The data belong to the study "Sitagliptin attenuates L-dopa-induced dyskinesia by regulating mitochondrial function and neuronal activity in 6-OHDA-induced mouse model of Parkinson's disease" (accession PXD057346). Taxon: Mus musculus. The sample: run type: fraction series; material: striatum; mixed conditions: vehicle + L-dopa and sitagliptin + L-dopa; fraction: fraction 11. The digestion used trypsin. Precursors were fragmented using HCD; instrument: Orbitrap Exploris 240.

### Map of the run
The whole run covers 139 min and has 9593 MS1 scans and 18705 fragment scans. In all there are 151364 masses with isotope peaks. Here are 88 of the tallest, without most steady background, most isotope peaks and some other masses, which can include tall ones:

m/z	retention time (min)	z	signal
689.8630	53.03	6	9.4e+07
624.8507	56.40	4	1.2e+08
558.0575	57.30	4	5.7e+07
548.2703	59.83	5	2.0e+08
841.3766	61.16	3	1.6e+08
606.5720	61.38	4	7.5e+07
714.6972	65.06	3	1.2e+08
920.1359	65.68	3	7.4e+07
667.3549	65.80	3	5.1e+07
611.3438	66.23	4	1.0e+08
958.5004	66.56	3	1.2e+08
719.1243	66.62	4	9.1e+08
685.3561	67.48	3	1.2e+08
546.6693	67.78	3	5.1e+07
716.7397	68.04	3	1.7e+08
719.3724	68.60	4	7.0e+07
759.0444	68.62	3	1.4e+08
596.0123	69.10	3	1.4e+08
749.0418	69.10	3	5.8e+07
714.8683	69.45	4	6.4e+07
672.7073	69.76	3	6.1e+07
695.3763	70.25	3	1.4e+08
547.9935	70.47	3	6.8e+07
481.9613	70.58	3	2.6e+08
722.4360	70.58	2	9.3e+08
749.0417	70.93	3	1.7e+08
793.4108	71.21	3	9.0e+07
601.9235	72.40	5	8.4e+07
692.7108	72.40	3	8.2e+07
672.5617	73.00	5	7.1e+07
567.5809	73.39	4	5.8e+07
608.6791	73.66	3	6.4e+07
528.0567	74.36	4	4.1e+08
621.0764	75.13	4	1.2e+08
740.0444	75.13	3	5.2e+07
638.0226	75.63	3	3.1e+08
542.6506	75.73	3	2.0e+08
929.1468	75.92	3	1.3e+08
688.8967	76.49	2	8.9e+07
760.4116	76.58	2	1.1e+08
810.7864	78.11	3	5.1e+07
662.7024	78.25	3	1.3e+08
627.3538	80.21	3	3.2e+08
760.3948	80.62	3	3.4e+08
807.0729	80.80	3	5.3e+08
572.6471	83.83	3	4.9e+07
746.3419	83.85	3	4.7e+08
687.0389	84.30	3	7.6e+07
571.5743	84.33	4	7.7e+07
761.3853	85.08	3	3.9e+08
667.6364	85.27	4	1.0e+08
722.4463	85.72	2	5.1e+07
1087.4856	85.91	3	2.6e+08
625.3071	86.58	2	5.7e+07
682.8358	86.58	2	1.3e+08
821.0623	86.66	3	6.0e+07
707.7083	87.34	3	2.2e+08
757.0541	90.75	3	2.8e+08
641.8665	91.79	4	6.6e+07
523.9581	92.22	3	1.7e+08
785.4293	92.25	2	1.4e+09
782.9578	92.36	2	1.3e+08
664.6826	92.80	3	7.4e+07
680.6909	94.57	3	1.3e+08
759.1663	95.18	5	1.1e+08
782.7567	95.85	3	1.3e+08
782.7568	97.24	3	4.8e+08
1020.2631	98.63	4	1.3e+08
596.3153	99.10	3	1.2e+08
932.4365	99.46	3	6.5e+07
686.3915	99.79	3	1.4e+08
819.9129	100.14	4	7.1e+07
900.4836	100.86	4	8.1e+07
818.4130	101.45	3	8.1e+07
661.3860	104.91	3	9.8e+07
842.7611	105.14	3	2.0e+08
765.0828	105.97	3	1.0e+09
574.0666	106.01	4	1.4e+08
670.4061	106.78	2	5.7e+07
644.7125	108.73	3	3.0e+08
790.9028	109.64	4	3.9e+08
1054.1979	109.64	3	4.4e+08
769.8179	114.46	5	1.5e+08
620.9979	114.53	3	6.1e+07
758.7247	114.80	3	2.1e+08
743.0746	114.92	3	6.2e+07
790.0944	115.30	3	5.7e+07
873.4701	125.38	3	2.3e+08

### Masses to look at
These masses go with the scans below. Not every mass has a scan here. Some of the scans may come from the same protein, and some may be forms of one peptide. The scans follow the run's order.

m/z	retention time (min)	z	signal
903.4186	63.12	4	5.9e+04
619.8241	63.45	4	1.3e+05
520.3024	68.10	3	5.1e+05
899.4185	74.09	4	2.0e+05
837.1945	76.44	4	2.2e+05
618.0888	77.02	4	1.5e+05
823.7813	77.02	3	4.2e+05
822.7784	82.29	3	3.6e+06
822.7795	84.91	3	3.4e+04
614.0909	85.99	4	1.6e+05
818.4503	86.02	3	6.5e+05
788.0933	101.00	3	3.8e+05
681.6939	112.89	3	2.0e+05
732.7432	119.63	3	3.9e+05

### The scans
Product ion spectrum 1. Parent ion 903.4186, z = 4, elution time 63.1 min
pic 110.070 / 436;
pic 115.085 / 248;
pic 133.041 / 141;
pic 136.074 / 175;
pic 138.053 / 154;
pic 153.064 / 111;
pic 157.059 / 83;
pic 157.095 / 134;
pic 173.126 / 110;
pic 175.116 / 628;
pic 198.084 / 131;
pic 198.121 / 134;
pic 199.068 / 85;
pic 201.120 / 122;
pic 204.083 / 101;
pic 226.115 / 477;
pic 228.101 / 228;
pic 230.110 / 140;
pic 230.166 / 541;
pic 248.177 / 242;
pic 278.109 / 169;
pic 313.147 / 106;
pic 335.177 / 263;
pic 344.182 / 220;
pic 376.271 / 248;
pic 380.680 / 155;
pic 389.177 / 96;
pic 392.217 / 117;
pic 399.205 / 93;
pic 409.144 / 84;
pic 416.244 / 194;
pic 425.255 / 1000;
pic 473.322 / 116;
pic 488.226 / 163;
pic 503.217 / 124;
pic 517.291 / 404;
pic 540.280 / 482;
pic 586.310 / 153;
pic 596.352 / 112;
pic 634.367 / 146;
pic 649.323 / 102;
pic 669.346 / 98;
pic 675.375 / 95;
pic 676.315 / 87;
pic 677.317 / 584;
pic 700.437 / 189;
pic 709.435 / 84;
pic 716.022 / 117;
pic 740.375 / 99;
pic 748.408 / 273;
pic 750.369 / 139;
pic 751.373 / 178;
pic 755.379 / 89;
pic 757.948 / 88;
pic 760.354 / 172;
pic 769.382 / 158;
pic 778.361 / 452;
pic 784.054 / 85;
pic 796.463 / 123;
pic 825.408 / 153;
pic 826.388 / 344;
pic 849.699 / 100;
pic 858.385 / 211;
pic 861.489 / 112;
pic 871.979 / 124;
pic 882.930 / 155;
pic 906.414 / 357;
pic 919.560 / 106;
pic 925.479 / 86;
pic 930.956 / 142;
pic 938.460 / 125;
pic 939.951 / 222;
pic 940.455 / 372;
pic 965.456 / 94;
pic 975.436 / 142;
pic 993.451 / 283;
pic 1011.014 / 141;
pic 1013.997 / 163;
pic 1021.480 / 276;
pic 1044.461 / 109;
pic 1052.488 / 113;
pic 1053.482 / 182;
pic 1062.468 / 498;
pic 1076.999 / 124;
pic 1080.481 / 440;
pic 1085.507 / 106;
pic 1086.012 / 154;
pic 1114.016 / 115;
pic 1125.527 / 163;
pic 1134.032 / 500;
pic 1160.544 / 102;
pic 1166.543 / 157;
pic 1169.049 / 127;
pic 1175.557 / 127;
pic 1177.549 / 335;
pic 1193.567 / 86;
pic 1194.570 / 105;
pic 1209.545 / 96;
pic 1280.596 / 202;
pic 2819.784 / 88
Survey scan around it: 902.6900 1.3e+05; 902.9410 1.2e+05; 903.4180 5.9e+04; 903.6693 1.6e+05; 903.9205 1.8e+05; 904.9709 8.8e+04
What it could be:
* (+229.16)-WTC(+57.02)TQSSISPQYNIC(+57.02)EQM(+15.99)VQIRDDHIR, probability 99%
Protein: Cytoplasmic FMR1-interacting protein 2 (Cyfip2, Q5SQX6)
Marked peaks: y1 = 175.12 | y3 = 425.26 | y4 = 540.28 | y13^2 = 858.39 | y16^2 = 1053.48 | y19^2 = 1209.55 | b1 = 416.24 | b2 = 517.29 | b3 = 677.32 | b4 = 778.36 | b6 = 993.45 | b7 = 1080.48 | b8 = 1193.57 | b9 = 1280.60 | y13-64^2 = 826.39 | y14-17^2 = 906.41 | y16-64^2 = 1021.48 | y19-64^2 = 1177.55 | b4-18 = 760.35 | b6-18 = 975.44 | b7-18 = 1062.47 | b8-18 = 1175.56 | a3 = 649.32 | a4 = 750.37 | a6 = 965.46 | a7 = 1052.49 | int(SPQ) = 313.15 | int(PQY) = 389.18 | int(PQYN) = 503.22 | imm. H = 110.07 | imm. C(cam) = 133.04 | imm. Y = 136.07 | intact tag = 230.17 | b8 isotope = 1194.57
Looks chimeric with: (+229.16)-IYQNIQDGSLDLNAAESGVQHK(+229.16)PSAPQGGR (4+, m/z 902.96): b3 = 634.37 | b4 = 748.41 | y8 = 769.38 | b5 = 861.49

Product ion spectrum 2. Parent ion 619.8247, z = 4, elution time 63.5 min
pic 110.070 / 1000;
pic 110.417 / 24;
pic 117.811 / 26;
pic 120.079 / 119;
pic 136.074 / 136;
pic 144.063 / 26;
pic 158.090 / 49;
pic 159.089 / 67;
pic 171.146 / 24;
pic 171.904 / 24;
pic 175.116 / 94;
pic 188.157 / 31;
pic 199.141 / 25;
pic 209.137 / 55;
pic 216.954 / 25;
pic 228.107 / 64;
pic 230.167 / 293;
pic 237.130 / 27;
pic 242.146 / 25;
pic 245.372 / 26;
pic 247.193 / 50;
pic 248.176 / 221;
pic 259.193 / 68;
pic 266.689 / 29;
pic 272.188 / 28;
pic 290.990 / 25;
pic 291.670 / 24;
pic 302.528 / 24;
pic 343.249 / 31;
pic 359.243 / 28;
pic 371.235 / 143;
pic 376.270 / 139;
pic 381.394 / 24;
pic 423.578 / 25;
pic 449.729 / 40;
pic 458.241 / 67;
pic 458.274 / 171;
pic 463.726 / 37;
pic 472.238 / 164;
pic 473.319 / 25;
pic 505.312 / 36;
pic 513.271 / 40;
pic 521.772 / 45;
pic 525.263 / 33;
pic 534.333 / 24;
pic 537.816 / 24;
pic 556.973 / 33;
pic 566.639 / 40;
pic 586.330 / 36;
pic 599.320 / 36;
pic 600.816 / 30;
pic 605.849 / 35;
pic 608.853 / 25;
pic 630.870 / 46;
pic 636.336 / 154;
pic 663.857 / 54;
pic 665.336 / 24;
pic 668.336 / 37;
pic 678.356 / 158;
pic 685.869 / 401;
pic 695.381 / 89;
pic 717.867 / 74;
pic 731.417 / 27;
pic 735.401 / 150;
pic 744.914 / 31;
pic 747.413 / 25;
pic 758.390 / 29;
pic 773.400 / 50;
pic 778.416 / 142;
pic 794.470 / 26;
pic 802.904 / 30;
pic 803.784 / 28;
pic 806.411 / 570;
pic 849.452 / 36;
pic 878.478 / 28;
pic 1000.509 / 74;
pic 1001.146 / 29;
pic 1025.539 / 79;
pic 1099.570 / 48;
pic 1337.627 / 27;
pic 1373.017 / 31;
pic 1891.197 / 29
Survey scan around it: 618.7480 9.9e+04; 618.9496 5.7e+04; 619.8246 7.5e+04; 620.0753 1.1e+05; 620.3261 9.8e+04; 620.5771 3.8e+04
What it could be:
* (+229.16)-LDYGQHVVAGTPGRVFDM(+15.99)IR, probability 90%
Protein: Eukaryotic initiation factor 4A-III (Eif4a3, Q91VC3)
Marked peaks: y1 = 175.12 | y12^2 = 668.34 | y13^2 = 717.87 | b1 = 343.25 | b2 = 458.27 | b4 = 678.36 | b5 = 806.41 | b6^2 = 472.24 | b7^2 = 521.77 | y1-17 = 158.09 | y3-64 = 371.24 | y12-64^2 = 636.34 | y13-64^2 = 685.87 | y14-18^2 = 758.39 | b6-17^2 = 463.73 | a5 = 778.42 | int(VV-28) = 171.15 | int(VV) = 199.14 | int(HV-28) = 209.14 | int(HV) = 237.13 | imm. H = 110.07 | imm. F = 120.08 | imm. Y = 136.07 | intact tag = 230.17

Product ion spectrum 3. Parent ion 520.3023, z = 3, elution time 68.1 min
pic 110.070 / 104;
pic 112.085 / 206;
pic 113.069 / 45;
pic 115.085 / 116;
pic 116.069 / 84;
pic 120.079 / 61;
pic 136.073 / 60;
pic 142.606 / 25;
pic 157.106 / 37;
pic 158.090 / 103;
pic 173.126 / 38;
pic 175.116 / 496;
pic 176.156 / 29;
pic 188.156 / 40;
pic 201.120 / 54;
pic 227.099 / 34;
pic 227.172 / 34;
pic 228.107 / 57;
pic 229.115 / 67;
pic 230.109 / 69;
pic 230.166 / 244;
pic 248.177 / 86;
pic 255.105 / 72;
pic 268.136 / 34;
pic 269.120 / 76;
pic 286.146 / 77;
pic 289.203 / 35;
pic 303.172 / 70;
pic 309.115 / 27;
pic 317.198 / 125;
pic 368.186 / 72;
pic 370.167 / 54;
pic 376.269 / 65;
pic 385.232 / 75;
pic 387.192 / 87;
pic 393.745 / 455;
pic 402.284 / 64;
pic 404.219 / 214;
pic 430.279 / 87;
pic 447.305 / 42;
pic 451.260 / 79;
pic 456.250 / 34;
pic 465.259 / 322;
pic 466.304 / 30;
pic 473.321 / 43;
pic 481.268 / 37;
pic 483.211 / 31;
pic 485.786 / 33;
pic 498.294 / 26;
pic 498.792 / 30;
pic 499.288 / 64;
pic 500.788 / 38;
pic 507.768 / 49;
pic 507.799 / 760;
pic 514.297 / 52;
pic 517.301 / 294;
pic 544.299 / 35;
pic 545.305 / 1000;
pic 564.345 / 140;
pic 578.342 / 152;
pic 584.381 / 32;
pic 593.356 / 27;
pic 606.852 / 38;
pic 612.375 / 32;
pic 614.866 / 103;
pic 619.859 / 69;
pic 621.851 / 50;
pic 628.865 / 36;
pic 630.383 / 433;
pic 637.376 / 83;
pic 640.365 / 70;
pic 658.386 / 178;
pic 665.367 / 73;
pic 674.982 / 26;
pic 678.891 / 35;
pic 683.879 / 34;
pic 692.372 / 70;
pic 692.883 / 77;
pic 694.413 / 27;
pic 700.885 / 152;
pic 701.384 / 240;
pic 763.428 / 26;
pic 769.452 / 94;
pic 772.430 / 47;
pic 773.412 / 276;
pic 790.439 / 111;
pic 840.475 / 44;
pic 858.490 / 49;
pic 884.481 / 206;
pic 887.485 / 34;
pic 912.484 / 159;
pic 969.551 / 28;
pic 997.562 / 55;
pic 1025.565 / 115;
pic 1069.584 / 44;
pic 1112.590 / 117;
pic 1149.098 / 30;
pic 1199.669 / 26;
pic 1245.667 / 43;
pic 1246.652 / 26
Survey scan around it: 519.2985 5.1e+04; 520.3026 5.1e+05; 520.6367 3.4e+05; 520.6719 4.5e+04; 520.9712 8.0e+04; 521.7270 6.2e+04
What it could be:
* (+229.16)-SIDLN(+0.98)RLITQR, probability 99%
Protein: Cytoplasmic FMR1-interacting protein 2 (Cyfip2, Q5SQX6) (or a close relative)
Marked peaks: y1 = 175.12 | y2 = 303.17 | y3 = 404.22 | y4 = 517.30 | y5 = 630.38 | y6^2 = 393.75 | y7^2 = 451.26 | y8^2 = 507.80 | y10^2 = 621.85 | b1 = 317.20 | b2 = 430.28 | b3 = 545.31 | b4 = 658.39 | b5 = 773.41 | b6^2 = 465.26 | b8^2 = 578.34 | b9^2 = 628.87 | y1-18 = 157.11 | y1-17 = 158.09 | y2-17 = 286.15 | y3-17 = 387.19 | y5-18 = 612.38 | y6-17 = 769.45 | y6-17^2 = 385.23 | y7-17 = 884.48 | y8-17 = 997.56 | y8-18^2 = 498.79 | y8-17^2 = 499.29 | y9-17 = 1112.59 | b6-17 = 912.48 | b6-18^2 = 456.25 | b7-17 = 1025.57 | b9-18^2 = 619.86 | a1 = 289.20 | a2 = 402.28 | precursor-18^3 = 514.30 | int(ID-28) = 201.12 | int(LI) = 227.17 | int(ID) = 229.12 | int(TQ) = 230.11 | int(LN(+0.98)RL) = 498.29 | imm. R-17 = 112.09 | intact tag = 230.17

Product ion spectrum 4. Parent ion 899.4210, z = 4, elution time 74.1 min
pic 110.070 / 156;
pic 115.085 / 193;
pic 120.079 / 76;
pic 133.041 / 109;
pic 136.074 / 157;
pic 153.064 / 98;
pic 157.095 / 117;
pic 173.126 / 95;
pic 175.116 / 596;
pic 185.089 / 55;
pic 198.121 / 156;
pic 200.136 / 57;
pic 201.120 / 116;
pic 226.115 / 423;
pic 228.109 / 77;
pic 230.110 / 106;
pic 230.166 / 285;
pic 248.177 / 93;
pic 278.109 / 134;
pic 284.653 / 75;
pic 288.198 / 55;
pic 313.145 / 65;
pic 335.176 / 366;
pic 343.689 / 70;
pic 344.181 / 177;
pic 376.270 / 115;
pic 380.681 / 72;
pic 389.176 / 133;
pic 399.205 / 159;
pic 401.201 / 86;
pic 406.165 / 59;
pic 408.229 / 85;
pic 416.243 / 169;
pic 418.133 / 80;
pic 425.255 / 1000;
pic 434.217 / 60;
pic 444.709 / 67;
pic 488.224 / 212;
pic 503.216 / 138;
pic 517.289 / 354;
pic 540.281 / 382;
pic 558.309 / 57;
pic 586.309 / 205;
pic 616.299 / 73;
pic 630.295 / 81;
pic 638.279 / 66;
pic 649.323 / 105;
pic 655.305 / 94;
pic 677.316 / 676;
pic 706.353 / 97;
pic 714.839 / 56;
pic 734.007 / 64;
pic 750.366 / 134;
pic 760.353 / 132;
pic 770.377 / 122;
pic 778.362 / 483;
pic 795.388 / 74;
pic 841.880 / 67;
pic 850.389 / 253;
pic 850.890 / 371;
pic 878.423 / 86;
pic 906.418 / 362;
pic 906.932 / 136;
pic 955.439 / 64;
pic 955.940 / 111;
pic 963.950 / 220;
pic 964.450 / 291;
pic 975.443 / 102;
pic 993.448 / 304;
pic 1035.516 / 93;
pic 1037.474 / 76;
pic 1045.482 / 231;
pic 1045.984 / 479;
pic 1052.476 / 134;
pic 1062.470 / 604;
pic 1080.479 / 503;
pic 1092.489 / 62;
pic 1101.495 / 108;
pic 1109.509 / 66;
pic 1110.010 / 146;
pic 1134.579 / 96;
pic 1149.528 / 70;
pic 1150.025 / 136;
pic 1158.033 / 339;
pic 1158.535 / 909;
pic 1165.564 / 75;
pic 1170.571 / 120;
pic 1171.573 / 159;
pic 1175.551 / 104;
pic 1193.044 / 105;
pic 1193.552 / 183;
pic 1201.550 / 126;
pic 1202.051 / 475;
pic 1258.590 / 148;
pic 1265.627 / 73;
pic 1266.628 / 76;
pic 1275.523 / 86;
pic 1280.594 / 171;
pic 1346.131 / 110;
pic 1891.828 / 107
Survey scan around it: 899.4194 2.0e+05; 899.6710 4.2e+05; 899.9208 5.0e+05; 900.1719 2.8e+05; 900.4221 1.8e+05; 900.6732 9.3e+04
Against scan 1, this peptide measures about 15.99 Da lighter. Shared peaks include that scan's b4, b6, b7, b8, b9, y1, y3 and y4. Shifted by that mass, divided by the ion's charge: scan 1's y13^2 to 850.39, y16^2 to 1045.48, y19^2 to 1201.55.
What it could be:
* (+229.16)-WTC(+57.02)TQSSISPQYNIC(+57.02)EQMVQIRDDHIR, probability 99%
Protein: Cytoplasmic FMR1-interacting protein 2 (Cyfip2, Q5SQX6)
Marked peaks: y1 = 175.12 | y2 = 288.20 | y3 = 425.26 | y4 = 540.28 | y5 = 655.31 | y12^2 = 770.38 | y13^2 = 850.39 | y14^2 = 906.93 | y15^2 = 963.95 | y16^2 = 1045.48 | y17^2 = 1109.51 | y18^2 = 1158.03 | y19^2 = 1201.55 | b1 = 416.24 | b2 = 517.29 | b3 = 677.32 | b4 = 778.36 | b5 = 906.42 | b6 = 993.45 | b7 = 1080.48 | b8 = 1193.55 | b9 = 1280.59 | y3-17 = 408.23 | y5-17 = 638.28 | y8-17 = 1035.52 | y9-17 = 1134.58 | y10-17 = 1265.63 | y13-17^2 = 841.88 | y15-17^2 = 955.44 | y18-17^2 = 1149.53 | y19-17^2 = 1193.04 | b4-18 = 760.35 | b6-18 = 975.44 | b7-18 = 1062.47 | b8-18 = 1175.55 | a3 = 649.32 | a4 = 750.37 | a5 = 878.42 | a8 = 1165.56 | int(SP-28) = 157.10 | int(SI-28) = 173.13 | int(SP) = 185.09 | int(PQ-28) = 198.12 | int(SI) = 201.12 | int(PQ) = 226.12 | int(TQ) = 230.11 | int(YN) = 278.11 | int(SPQ) = 313.15 | int(PQY) = 389.18 | int(QYN) = 406.17 | int(C(+57.02)EQ) = 418.13 | int(PQYN) = 503.22 | int(PQYNI) = 616.30 | imm. H = 110.07 | imm. C(cam) = 133.04 | imm. Y = 136.07 | intact tag = 230.17 | y13^2 isotope = 850.89 | y15-17^2 isotope = 955.94 | y15^2 isotope = 964.45 | y16^2 isotope = 1045.98 | y17^2 isotope = 1110.01 | y18-17^2 isotope = 1150.03 | y18^2 isotope = 1158.54 | y10-17 isotope = 1266.63

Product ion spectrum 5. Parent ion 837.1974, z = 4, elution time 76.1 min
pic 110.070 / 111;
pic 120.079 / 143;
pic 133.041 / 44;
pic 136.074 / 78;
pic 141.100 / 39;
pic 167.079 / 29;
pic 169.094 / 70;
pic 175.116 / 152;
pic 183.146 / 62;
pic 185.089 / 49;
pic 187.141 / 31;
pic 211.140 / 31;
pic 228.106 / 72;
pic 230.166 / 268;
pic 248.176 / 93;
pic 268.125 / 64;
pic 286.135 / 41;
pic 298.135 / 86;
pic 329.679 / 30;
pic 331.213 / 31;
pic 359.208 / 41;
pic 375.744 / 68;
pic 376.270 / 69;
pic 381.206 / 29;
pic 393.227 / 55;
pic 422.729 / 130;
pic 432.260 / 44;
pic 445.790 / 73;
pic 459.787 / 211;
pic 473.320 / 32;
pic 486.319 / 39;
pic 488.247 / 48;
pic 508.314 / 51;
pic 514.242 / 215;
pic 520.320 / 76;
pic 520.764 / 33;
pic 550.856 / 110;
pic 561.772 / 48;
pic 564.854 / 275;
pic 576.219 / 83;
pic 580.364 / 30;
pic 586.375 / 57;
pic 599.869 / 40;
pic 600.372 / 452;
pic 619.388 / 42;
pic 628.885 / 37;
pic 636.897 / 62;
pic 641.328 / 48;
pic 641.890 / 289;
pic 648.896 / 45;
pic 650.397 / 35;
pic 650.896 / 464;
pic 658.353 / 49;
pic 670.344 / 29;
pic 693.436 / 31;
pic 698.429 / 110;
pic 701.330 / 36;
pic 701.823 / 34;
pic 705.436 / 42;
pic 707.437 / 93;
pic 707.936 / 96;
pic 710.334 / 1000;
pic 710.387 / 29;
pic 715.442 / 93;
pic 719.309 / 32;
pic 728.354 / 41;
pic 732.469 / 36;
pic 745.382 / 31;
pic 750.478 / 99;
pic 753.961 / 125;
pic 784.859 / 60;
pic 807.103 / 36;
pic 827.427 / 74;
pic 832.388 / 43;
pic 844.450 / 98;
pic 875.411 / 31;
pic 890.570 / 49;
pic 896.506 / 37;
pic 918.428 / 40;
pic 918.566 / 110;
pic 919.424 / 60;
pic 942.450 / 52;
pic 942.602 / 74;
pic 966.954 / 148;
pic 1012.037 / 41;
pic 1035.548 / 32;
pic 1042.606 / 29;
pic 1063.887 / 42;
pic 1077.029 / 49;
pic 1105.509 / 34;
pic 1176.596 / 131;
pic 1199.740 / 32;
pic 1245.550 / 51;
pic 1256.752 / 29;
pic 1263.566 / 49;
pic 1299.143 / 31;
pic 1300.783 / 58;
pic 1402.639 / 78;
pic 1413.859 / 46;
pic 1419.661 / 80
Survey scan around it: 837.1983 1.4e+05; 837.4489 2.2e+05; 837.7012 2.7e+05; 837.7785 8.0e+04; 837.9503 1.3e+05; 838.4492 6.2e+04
What it could be:
* (+229.16)-YK(+229.16)PAPLATLPSTLDPAEYDVSPETRR, probability 99%
Protein: NADH dehydrogenase [ubiquinone] 1 beta subcomplex subunit 4 (Ndufb4, Q9CQC7)
Marked peaks: y1 = 175.12 | y2 = 331.21 | y3 = 432.26 | y5 = 658.35 | y5^2 = 329.68 | y6 = 745.38 | y7 = 844.45 | y7^2 = 422.73 | y9^2 = 561.77 | y12 = 1419.66 | y12^2 = 710.33 | y16^2 = 918.43 | y17^2 = 966.95 | b1 = 393.23 | b2 = 750.48 | b2^2 = 375.74 | b4 = 918.57 | b4^2 = 459.79 | b5^2 = 508.31 | b6^2 = 564.85 | b7 = 1199.74 | b7^2 = 600.37 | b8 = 1300.78 | b8^2 = 650.90 | b9 = 1413.86 | b9^2 = 707.44 | y5-17 = 641.33 | y6-17 = 728.35 | y7-17 = 827.43 | y8-17 = 942.45 | y9-17 = 1105.51 | y12-17 = 1402.64 | y12-18^2 = 701.33 | y12-17^2 = 701.82 | b2-18 = 732.47 | b8-18^2 = 641.89 | b9-18^2 = 698.43 | a4 = 890.57 | int(PA-28) = 141.10 | int(PS-18) = 167.08 | int(PA) = 169.09 | int(PL-28) = 183.15 | int(PS) = 185.09 | int(PL) = 211.14 | int(PST-18) = 268.13 | int(PST) = 286.14 | int(PAE) = 298.14 | int(PSTLD) = 514.24 | int(PAEYD) = 576.22 | imm. Y = 136.07 | intact tag = 230.17 | b9^2 isotope = 707.94

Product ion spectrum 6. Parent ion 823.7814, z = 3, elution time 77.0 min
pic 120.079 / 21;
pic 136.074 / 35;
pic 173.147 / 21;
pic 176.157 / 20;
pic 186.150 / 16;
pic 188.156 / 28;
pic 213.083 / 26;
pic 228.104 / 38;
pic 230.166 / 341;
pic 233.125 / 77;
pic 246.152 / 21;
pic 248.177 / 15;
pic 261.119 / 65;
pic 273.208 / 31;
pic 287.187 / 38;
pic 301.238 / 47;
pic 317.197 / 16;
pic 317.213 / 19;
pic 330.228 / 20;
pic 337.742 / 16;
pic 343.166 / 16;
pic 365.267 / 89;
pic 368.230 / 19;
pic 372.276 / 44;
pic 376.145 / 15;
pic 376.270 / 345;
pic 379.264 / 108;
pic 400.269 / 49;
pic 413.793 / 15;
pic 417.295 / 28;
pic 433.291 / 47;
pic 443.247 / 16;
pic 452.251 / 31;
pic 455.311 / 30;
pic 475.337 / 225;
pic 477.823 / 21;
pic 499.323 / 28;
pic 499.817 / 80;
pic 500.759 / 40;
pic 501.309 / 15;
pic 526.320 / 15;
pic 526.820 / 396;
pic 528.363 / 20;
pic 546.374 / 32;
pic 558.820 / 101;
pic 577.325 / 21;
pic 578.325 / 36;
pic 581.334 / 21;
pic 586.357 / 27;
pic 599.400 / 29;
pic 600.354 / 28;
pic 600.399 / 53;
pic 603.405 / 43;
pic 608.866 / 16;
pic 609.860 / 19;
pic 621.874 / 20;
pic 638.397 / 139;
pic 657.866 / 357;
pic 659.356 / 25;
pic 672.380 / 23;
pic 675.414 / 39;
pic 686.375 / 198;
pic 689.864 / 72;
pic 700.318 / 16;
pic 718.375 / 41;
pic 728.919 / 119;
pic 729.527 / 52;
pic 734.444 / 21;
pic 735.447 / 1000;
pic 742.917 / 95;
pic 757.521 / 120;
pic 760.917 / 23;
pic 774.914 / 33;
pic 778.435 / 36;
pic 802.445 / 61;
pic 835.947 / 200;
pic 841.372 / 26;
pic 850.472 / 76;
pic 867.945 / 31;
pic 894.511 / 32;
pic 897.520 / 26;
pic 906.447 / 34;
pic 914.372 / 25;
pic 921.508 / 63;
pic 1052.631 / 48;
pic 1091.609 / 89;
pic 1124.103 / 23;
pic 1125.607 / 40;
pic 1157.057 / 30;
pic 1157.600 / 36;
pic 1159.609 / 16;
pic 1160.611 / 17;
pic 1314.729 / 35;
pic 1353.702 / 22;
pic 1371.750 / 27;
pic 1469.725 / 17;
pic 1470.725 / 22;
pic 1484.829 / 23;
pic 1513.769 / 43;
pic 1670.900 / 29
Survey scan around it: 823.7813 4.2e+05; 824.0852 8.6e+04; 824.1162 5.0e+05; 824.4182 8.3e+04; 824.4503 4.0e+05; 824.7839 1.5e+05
What it could be:
* (+229.16)-GLK(+229.16)PM(+15.99)DFN(+0.98)GLADPYVK(+229.16), probability 98%
Protein: Double C2-like domain-containing protein alpha (Doc2a, Q7TNF0)
Marked peaks: y1 = 376.27 | y2 = 475.34 | y3 = 638.40 | y4 = 735.45 | y4^2 = 368.23 | y5 = 850.47 | y6 = 921.51 | y8 = 1091.61 | y10 = 1353.70 | b1 = 287.19 | b2 = 400.27 | b3 = 757.52 | b3^2 = 379.26 | b5^2 = 501.31 | b6^2 = 558.82 | b8^2 = 689.86 | b9^2 = 718.38 | b10^2 = 774.91 | b12^2 = 867.95 | y6-18^2 = 452.25 | b6-64 = 1052.63 | b8-64 = 1314.73 | b9-64 = 1371.75 | b10-64 = 1484.83 | a2 = 372.28 | a3 = 729.53 | precursor-64^3 = 802.45 | int(DP) = 213.08 | int(PY-28) = 233.13 | int(PY) = 261.12 | int(DPY) = 376.15 | int(K(+229.16)P) = 455.31 | imm. F = 120.08 | imm. Y = 136.07 | intact tag = 230.17

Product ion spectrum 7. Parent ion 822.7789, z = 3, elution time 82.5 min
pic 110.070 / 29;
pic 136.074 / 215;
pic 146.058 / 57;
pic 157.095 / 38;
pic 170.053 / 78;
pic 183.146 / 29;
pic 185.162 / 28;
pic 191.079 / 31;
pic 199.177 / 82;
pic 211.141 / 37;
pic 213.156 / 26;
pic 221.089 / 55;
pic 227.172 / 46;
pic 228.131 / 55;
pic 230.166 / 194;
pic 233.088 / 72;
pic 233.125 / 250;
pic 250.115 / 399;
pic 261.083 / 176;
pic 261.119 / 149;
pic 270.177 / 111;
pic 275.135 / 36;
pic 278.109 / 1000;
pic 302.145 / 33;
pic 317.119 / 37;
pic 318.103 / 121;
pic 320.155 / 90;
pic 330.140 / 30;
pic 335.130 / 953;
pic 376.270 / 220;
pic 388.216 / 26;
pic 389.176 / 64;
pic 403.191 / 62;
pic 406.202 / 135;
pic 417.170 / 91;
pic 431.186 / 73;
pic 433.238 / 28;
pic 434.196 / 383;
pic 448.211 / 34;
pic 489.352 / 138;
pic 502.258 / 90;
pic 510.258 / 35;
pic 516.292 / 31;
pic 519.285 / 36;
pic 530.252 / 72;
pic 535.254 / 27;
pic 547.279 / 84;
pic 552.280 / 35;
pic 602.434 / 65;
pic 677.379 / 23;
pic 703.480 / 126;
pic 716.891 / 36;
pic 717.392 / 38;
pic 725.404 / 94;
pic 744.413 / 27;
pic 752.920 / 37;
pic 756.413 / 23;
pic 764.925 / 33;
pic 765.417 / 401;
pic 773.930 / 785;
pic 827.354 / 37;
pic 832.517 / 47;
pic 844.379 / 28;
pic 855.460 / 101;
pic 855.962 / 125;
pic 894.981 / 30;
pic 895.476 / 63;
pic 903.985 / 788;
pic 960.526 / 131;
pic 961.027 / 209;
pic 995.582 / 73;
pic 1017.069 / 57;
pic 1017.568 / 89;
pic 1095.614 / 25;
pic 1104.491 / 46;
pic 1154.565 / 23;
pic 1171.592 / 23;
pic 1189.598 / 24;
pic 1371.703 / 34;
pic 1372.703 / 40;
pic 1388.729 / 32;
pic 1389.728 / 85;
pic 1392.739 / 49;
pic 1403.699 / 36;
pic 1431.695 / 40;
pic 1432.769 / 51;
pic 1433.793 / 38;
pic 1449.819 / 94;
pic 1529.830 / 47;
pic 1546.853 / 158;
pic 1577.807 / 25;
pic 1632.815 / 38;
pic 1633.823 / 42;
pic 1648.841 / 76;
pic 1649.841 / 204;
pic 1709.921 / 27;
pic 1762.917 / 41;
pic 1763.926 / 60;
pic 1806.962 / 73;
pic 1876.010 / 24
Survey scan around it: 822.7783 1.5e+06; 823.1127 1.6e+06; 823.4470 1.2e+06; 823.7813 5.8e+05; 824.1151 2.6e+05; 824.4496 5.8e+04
What it could be:
* NYGVIIPYPPSNRYETLLK(+229.16), probability 99%
Protein: Cytoplasmic FMR1-interacting protein 2 (Cyfip2, Q5SQX6)
Marked peaks: y1 = 376.27 | y2 = 489.35 | y3 = 602.43 | y4 = 703.48 | y5 = 832.52 | y6 = 995.58 | y10^2 = 725.40 | y11 = 1546.85 | y11^2 = 773.93 | y12 = 1709.92 | y12^2 = 855.46 | y13 = 1806.96 | y13^2 = 903.99 | y14^2 = 960.53 | y15^2 = 1017.07 | b2 = 278.11 | b3 = 335.13 | b4 = 434.20 | b5 = 547.28 | y10-17 = 1432.77 | y10-17^2 = 716.89 | y11-17 = 1529.83 | y11-18^2 = 764.93 | y11-17^2 = 765.42 | y13-18^2 = 894.98 | y13-17^2 = 895.48 | b2-17 = 261.08 | b3-18 = 317.12 | b3-17 = 318.10 | b4-17 = 417.17 | b5-17 = 530.25 | a2 = 250.12 | a4 = 406.20 | a5 = 519.29 | int(GV) = 157.10 | int(IP-28) = 183.15 | int(VI-28) = 185.16 | int(II-28) = 199.18 | int(IP) = 211.14 | int(VI) = 213.16 | int(YG) = 221.09 | int(II) = 227.17 | int(PY-28) = 233.13 | int(PY) = 261.12 | int(GVI) = 270.18 | int(YGV) = 320.16 | int(YGVI) = 433.24 | int(PPSNR) = 552.28 | imm. Y = 136.07 | intact tag = 230.17 | y10-17^2 isotope = 717.39 | y12^2 isotope = 855.96 | y14^2 isotope = 961.03 | y15^2 isotope = 1017.57

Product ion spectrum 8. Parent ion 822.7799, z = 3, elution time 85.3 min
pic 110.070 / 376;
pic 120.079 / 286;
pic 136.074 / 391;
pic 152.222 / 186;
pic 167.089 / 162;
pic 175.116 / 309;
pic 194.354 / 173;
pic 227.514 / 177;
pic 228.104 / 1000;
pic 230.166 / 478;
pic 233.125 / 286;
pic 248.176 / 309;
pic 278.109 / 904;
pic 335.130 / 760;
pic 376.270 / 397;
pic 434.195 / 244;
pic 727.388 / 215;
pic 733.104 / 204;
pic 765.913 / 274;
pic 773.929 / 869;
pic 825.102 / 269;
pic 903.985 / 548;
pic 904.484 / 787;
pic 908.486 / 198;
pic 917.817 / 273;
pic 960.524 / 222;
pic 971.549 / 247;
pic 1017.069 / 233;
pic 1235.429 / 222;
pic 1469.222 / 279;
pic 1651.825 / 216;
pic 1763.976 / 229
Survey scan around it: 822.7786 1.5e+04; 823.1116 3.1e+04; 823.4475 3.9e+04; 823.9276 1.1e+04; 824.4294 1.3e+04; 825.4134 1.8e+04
The same precursor as scan 7, but 3 min later. Recurring here: that scan's b2, b3, b4, y1, y11^2, y13^2, y14^2 and y15^2.
What it could be:
* NYGVIIPYPPSNRYETLLK(+229.16), probability 90%
Protein: Cytoplasmic FMR1-interacting protein 2 (Cyfip2, Q5SQX6)
Marked peaks: y1 = 376.27 | y11^2 = 773.93 | y13^2 = 903.99 | y14^2 = 960.52 | y15^2 = 1017.07 | b2 = 278.11 | b3 = 335.13 | b4 = 434.20 | imm. Y = 136.07 | intact tag = 230.17 | y13^2 isotope = 904.48

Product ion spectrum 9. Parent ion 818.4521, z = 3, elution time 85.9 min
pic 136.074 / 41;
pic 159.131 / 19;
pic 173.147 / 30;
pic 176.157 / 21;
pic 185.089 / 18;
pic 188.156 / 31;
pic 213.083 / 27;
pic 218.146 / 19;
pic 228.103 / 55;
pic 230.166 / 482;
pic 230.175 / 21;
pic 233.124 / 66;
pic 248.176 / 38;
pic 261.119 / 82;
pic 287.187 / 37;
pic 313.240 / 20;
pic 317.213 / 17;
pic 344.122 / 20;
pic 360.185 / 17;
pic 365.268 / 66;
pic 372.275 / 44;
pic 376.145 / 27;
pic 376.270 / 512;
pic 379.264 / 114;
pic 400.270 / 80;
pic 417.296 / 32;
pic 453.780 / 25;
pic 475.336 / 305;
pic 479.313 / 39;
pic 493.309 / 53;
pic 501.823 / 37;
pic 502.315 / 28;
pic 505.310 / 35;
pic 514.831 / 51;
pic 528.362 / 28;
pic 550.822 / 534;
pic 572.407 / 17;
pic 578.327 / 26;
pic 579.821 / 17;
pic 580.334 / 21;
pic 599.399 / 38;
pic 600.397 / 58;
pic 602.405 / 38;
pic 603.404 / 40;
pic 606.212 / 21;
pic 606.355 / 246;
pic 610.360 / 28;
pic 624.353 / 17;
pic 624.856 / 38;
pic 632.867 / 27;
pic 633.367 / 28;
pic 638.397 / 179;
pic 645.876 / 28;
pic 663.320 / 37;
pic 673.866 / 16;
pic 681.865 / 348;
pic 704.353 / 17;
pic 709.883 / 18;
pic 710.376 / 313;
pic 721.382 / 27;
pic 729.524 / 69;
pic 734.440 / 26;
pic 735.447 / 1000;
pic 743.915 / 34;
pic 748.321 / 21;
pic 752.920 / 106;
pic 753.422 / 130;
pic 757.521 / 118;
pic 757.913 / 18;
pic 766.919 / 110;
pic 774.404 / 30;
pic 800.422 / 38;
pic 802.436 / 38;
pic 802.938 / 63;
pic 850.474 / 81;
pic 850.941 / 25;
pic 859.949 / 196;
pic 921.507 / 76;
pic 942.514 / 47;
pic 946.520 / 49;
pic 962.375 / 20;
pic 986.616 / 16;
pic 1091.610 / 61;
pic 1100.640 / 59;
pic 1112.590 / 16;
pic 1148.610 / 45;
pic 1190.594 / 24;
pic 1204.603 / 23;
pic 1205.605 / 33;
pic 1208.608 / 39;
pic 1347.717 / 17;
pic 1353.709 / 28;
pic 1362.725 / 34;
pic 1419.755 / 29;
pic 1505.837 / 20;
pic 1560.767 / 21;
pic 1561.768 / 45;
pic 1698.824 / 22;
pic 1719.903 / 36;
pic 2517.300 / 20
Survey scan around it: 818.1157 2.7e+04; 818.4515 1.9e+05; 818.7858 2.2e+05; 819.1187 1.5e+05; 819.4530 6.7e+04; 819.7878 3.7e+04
Against scan 6, the neutral mass is about 15.99 Da lighter. Shared peaks include scan 6's y1, y2, y3, y4, y5, y6, y8 and y10. Moved by the same mass, divided by the ion's charge: scan 6's b5^2 to 493.31, b6^2 to 550.82, b8^2 to 681.87, b9^2 to 710.38, b10^2 to 766.92.
What it could be:
* (+229.16)-GLK(+229.16)PMDFN(+0.98)GLADPYVK(+229.16), probability 99%
Protein: Double C2-like domain-containing protein alpha (Doc2a, Q7TNF0)
Marked peaks: y1 = 376.27 | y2 = 475.34 | y3 = 638.40 | y4 = 735.45 | y5 = 850.47 | y6 = 921.51 | y8 = 1091.61 | y10 = 1353.71 | b1 = 287.19 | b2 = 400.27 | b3 = 757.52 | b3^2 = 379.26 | b5^2 = 493.31 | b6 = 1100.64 | b6^2 = 550.82 | b7^2 = 624.35 | b8 = 1362.73 | b8^2 = 681.87 | b9 = 1419.76 | b9^2 = 710.38 | b10^2 = 766.92 | b11^2 = 802.44 | b12^2 = 859.95 | b10-18^2 = 757.91 | b12-18^2 = 850.94 | a2 = 372.28 | a3 = 729.52 | int(DP-28) = 185.09 | int(DP) = 213.08 | int(PY-28) = 233.12 | int(PY) = 261.12 | int(PMD) = 344.12 | int(PYV) = 360.19 | int(DPY) = 376.15 | int(PMDFN(+0.98)) = 606.21 | imm. Y = 136.07 | intact tag = 230.17 | b11^2 isotope = 802.94

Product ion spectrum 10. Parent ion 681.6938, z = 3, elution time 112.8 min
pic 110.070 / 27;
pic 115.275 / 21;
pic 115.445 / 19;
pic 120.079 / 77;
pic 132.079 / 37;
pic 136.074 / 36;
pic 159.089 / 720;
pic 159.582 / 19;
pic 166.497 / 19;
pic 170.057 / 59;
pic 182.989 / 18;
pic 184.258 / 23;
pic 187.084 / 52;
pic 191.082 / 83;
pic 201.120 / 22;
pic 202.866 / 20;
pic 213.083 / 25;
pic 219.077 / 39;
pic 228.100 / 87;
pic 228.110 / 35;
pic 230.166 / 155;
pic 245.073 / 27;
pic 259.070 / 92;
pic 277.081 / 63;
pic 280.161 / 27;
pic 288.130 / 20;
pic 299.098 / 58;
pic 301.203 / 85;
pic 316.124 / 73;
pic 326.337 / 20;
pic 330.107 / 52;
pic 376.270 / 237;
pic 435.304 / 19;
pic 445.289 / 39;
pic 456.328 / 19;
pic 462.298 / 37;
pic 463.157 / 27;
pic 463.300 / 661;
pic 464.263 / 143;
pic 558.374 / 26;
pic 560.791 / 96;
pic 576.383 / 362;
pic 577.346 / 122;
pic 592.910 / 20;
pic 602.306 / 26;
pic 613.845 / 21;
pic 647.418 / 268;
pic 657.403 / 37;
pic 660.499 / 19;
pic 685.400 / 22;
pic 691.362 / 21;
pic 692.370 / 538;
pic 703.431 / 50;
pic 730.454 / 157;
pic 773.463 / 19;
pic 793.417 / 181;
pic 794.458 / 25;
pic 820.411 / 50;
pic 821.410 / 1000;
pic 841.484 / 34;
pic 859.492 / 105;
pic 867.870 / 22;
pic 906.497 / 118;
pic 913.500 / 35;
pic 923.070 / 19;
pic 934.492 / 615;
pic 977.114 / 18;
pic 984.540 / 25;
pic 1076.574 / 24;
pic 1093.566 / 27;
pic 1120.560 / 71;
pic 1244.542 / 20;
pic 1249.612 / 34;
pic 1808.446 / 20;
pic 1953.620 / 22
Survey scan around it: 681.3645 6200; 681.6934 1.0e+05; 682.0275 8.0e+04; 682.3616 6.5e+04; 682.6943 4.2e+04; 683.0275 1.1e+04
What it could be:
* (+229.16)-AYIDELWEM(+15.99)ALSK(+229.16), probability 99%
Protein: Exocyst complex component 6B (Exoc6b, A6H5Z3)
Marked peaks: y1 = 376.27 | y2 = 463.30 | y3 = 576.38 | y4 = 647.42 | y5 = 794.46 | b1 = 301.20 | b2 = 464.26 | b3 = 577.35 | b4 = 692.37 | b5 = 821.41 | b6 = 934.49 | b7 = 1120.56 | b8 = 1249.61 | y2-18 = 445.29 | y3-18 = 558.37 | y5-64 = 730.45 | y6-64 = 859.49 | a5 = 793.42 | a6 = 906.50 | int(M(+15.99)A-28) = 191.08 | int(LS) = 201.12 | int(M(+15.99)A) = 219.08 | int(DE) = 245.07 | int(EM(+15.99)-18) = 259.07 | int(EM(+15.99)) = 277.08 | int(WE-28) = 288.13 | int(WE) = 316.12 | int(WEM(+15.99)) = 463.16 | imm. Y = 136.07 | imm. W = 159.09 | intact tag = 230.17

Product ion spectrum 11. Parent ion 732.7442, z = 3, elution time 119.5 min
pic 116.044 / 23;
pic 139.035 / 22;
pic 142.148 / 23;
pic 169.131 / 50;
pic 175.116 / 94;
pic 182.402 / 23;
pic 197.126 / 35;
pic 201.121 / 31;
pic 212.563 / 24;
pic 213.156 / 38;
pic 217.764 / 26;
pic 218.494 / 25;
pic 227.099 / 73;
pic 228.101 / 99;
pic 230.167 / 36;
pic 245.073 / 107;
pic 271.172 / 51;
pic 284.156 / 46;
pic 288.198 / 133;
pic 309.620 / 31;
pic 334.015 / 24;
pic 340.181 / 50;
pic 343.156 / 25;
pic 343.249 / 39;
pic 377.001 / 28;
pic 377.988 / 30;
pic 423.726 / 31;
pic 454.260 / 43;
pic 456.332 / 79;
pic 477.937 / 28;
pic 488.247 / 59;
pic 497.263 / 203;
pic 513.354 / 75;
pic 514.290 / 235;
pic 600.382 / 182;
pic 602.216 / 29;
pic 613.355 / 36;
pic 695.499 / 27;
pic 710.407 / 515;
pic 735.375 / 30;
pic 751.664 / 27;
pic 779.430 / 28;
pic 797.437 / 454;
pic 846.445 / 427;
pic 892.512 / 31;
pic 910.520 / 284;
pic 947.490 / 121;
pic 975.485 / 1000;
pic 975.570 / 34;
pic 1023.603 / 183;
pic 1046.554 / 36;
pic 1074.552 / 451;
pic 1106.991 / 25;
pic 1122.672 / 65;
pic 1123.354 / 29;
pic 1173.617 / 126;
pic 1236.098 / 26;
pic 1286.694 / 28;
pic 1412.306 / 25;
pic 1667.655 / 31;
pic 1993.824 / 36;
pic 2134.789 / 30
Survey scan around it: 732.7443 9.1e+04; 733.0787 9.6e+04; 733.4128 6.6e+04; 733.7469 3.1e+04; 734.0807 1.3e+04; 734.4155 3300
What it could be:
* (+229.16)-LLGSMDEVVLLSPVPELR, probability 99%
Protein: Anaphase-promoting complex subunit 1 (Anapc1, P53995)
Marked peaks: y1 = 175.12 | y2 = 288.20 | y4 = 514.29 | y5 = 613.36 | y6 = 710.41 | y7 = 797.44 | y8 = 910.52 | y9 = 1023.60 | y10 = 1122.67 | b1 = 343.25 | b2 = 456.33 | b3 = 513.35 | b4 = 600.38 | b6 = 846.45 | b7 = 975.49 | b8 = 1074.55 | b9 = 1173.62 | b10 = 1286.69 | y2-17 = 271.17 | y4-17 = 497.26 | y7-18 = 779.43 | y8-18 = 892.51 | a7 = 947.49 | a8 = 1046.55 | int(PV-28) = 169.13 | int(PV) = 197.13 | int(LS) = 201.12 | int(VL) = 213.16 | int(PE) = 227.10 | int(DE) = 245.07 | int(SPV) = 284.16 | int(PEL) = 340.18 | intact tag = 230.17

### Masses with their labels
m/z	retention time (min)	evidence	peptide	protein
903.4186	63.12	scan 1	(+229.16)-WTC(+57.02)TQSSISPQYNIC(+57.02)EQM(+15.99)VQIRDDHIR	Cyfip2
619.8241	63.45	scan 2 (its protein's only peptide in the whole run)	(+229.16)-LDYGQHVVAGTPGRVFDM(+15.99)IR	Eif4a3 (rests on one peptide)
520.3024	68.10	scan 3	(+229.16)-SIDLN(+0.98)RLITQR	Cyfip2 (or a close relative)
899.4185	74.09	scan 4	(+229.16)-WTC(+57.02)TQSSISPQYNIC(+57.02)EQMVQIRDDHIR	Cyfip2
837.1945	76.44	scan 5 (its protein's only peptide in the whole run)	(+229.16)-YK(+229.16)PAPLATLPSTLDPAEYDVSPETRR	Ndufb4 (rests on one peptide)
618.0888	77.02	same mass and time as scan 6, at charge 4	(+229.16)-GLK(+229.16)PM(+15.99)DFN(+0.98)GLADPYVK(+229.16)	Doc2a
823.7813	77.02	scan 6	(+229.16)-GLK(+229.16)PM(+15.99)DFN(+0.98)GLADPYVK(+229.16)	Doc2a
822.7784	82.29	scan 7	NYGVIIPYPPSNRYETLLK(+229.16)	Cyfip2
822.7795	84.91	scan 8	NYGVIIPYPPSNRYETLLK(+229.16)	Cyfip2
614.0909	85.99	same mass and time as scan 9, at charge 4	(+229.16)-GLK(+229.16)PMDFN(+0.98)GLADPYVK(+229.16)	Doc2a
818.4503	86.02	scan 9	(+229.16)-GLK(+229.16)PMDFN(+0.98)GLADPYVK(+229.16)	Doc2a
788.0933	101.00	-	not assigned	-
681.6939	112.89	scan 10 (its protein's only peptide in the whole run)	(+229.16)-AYIDELWEM(+15.99)ALSK(+229.16)	Exoc6b (rests on one peptide)
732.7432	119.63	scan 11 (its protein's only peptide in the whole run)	(+229.16)-LLGSMDEVVLLSPVPELR	Anapc1 (rests on one peptide)

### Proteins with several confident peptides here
- Scans 1, 3, 4, 7 and 8: 3 peptides of Cytoplasmic FMR1-interacting protein 2 (Cyfip2, Q5SQX6). These scans cover residues 332-358, 732-750 and 760-770 of its 1253 residues. 1 of the peptides could also come from a close relative.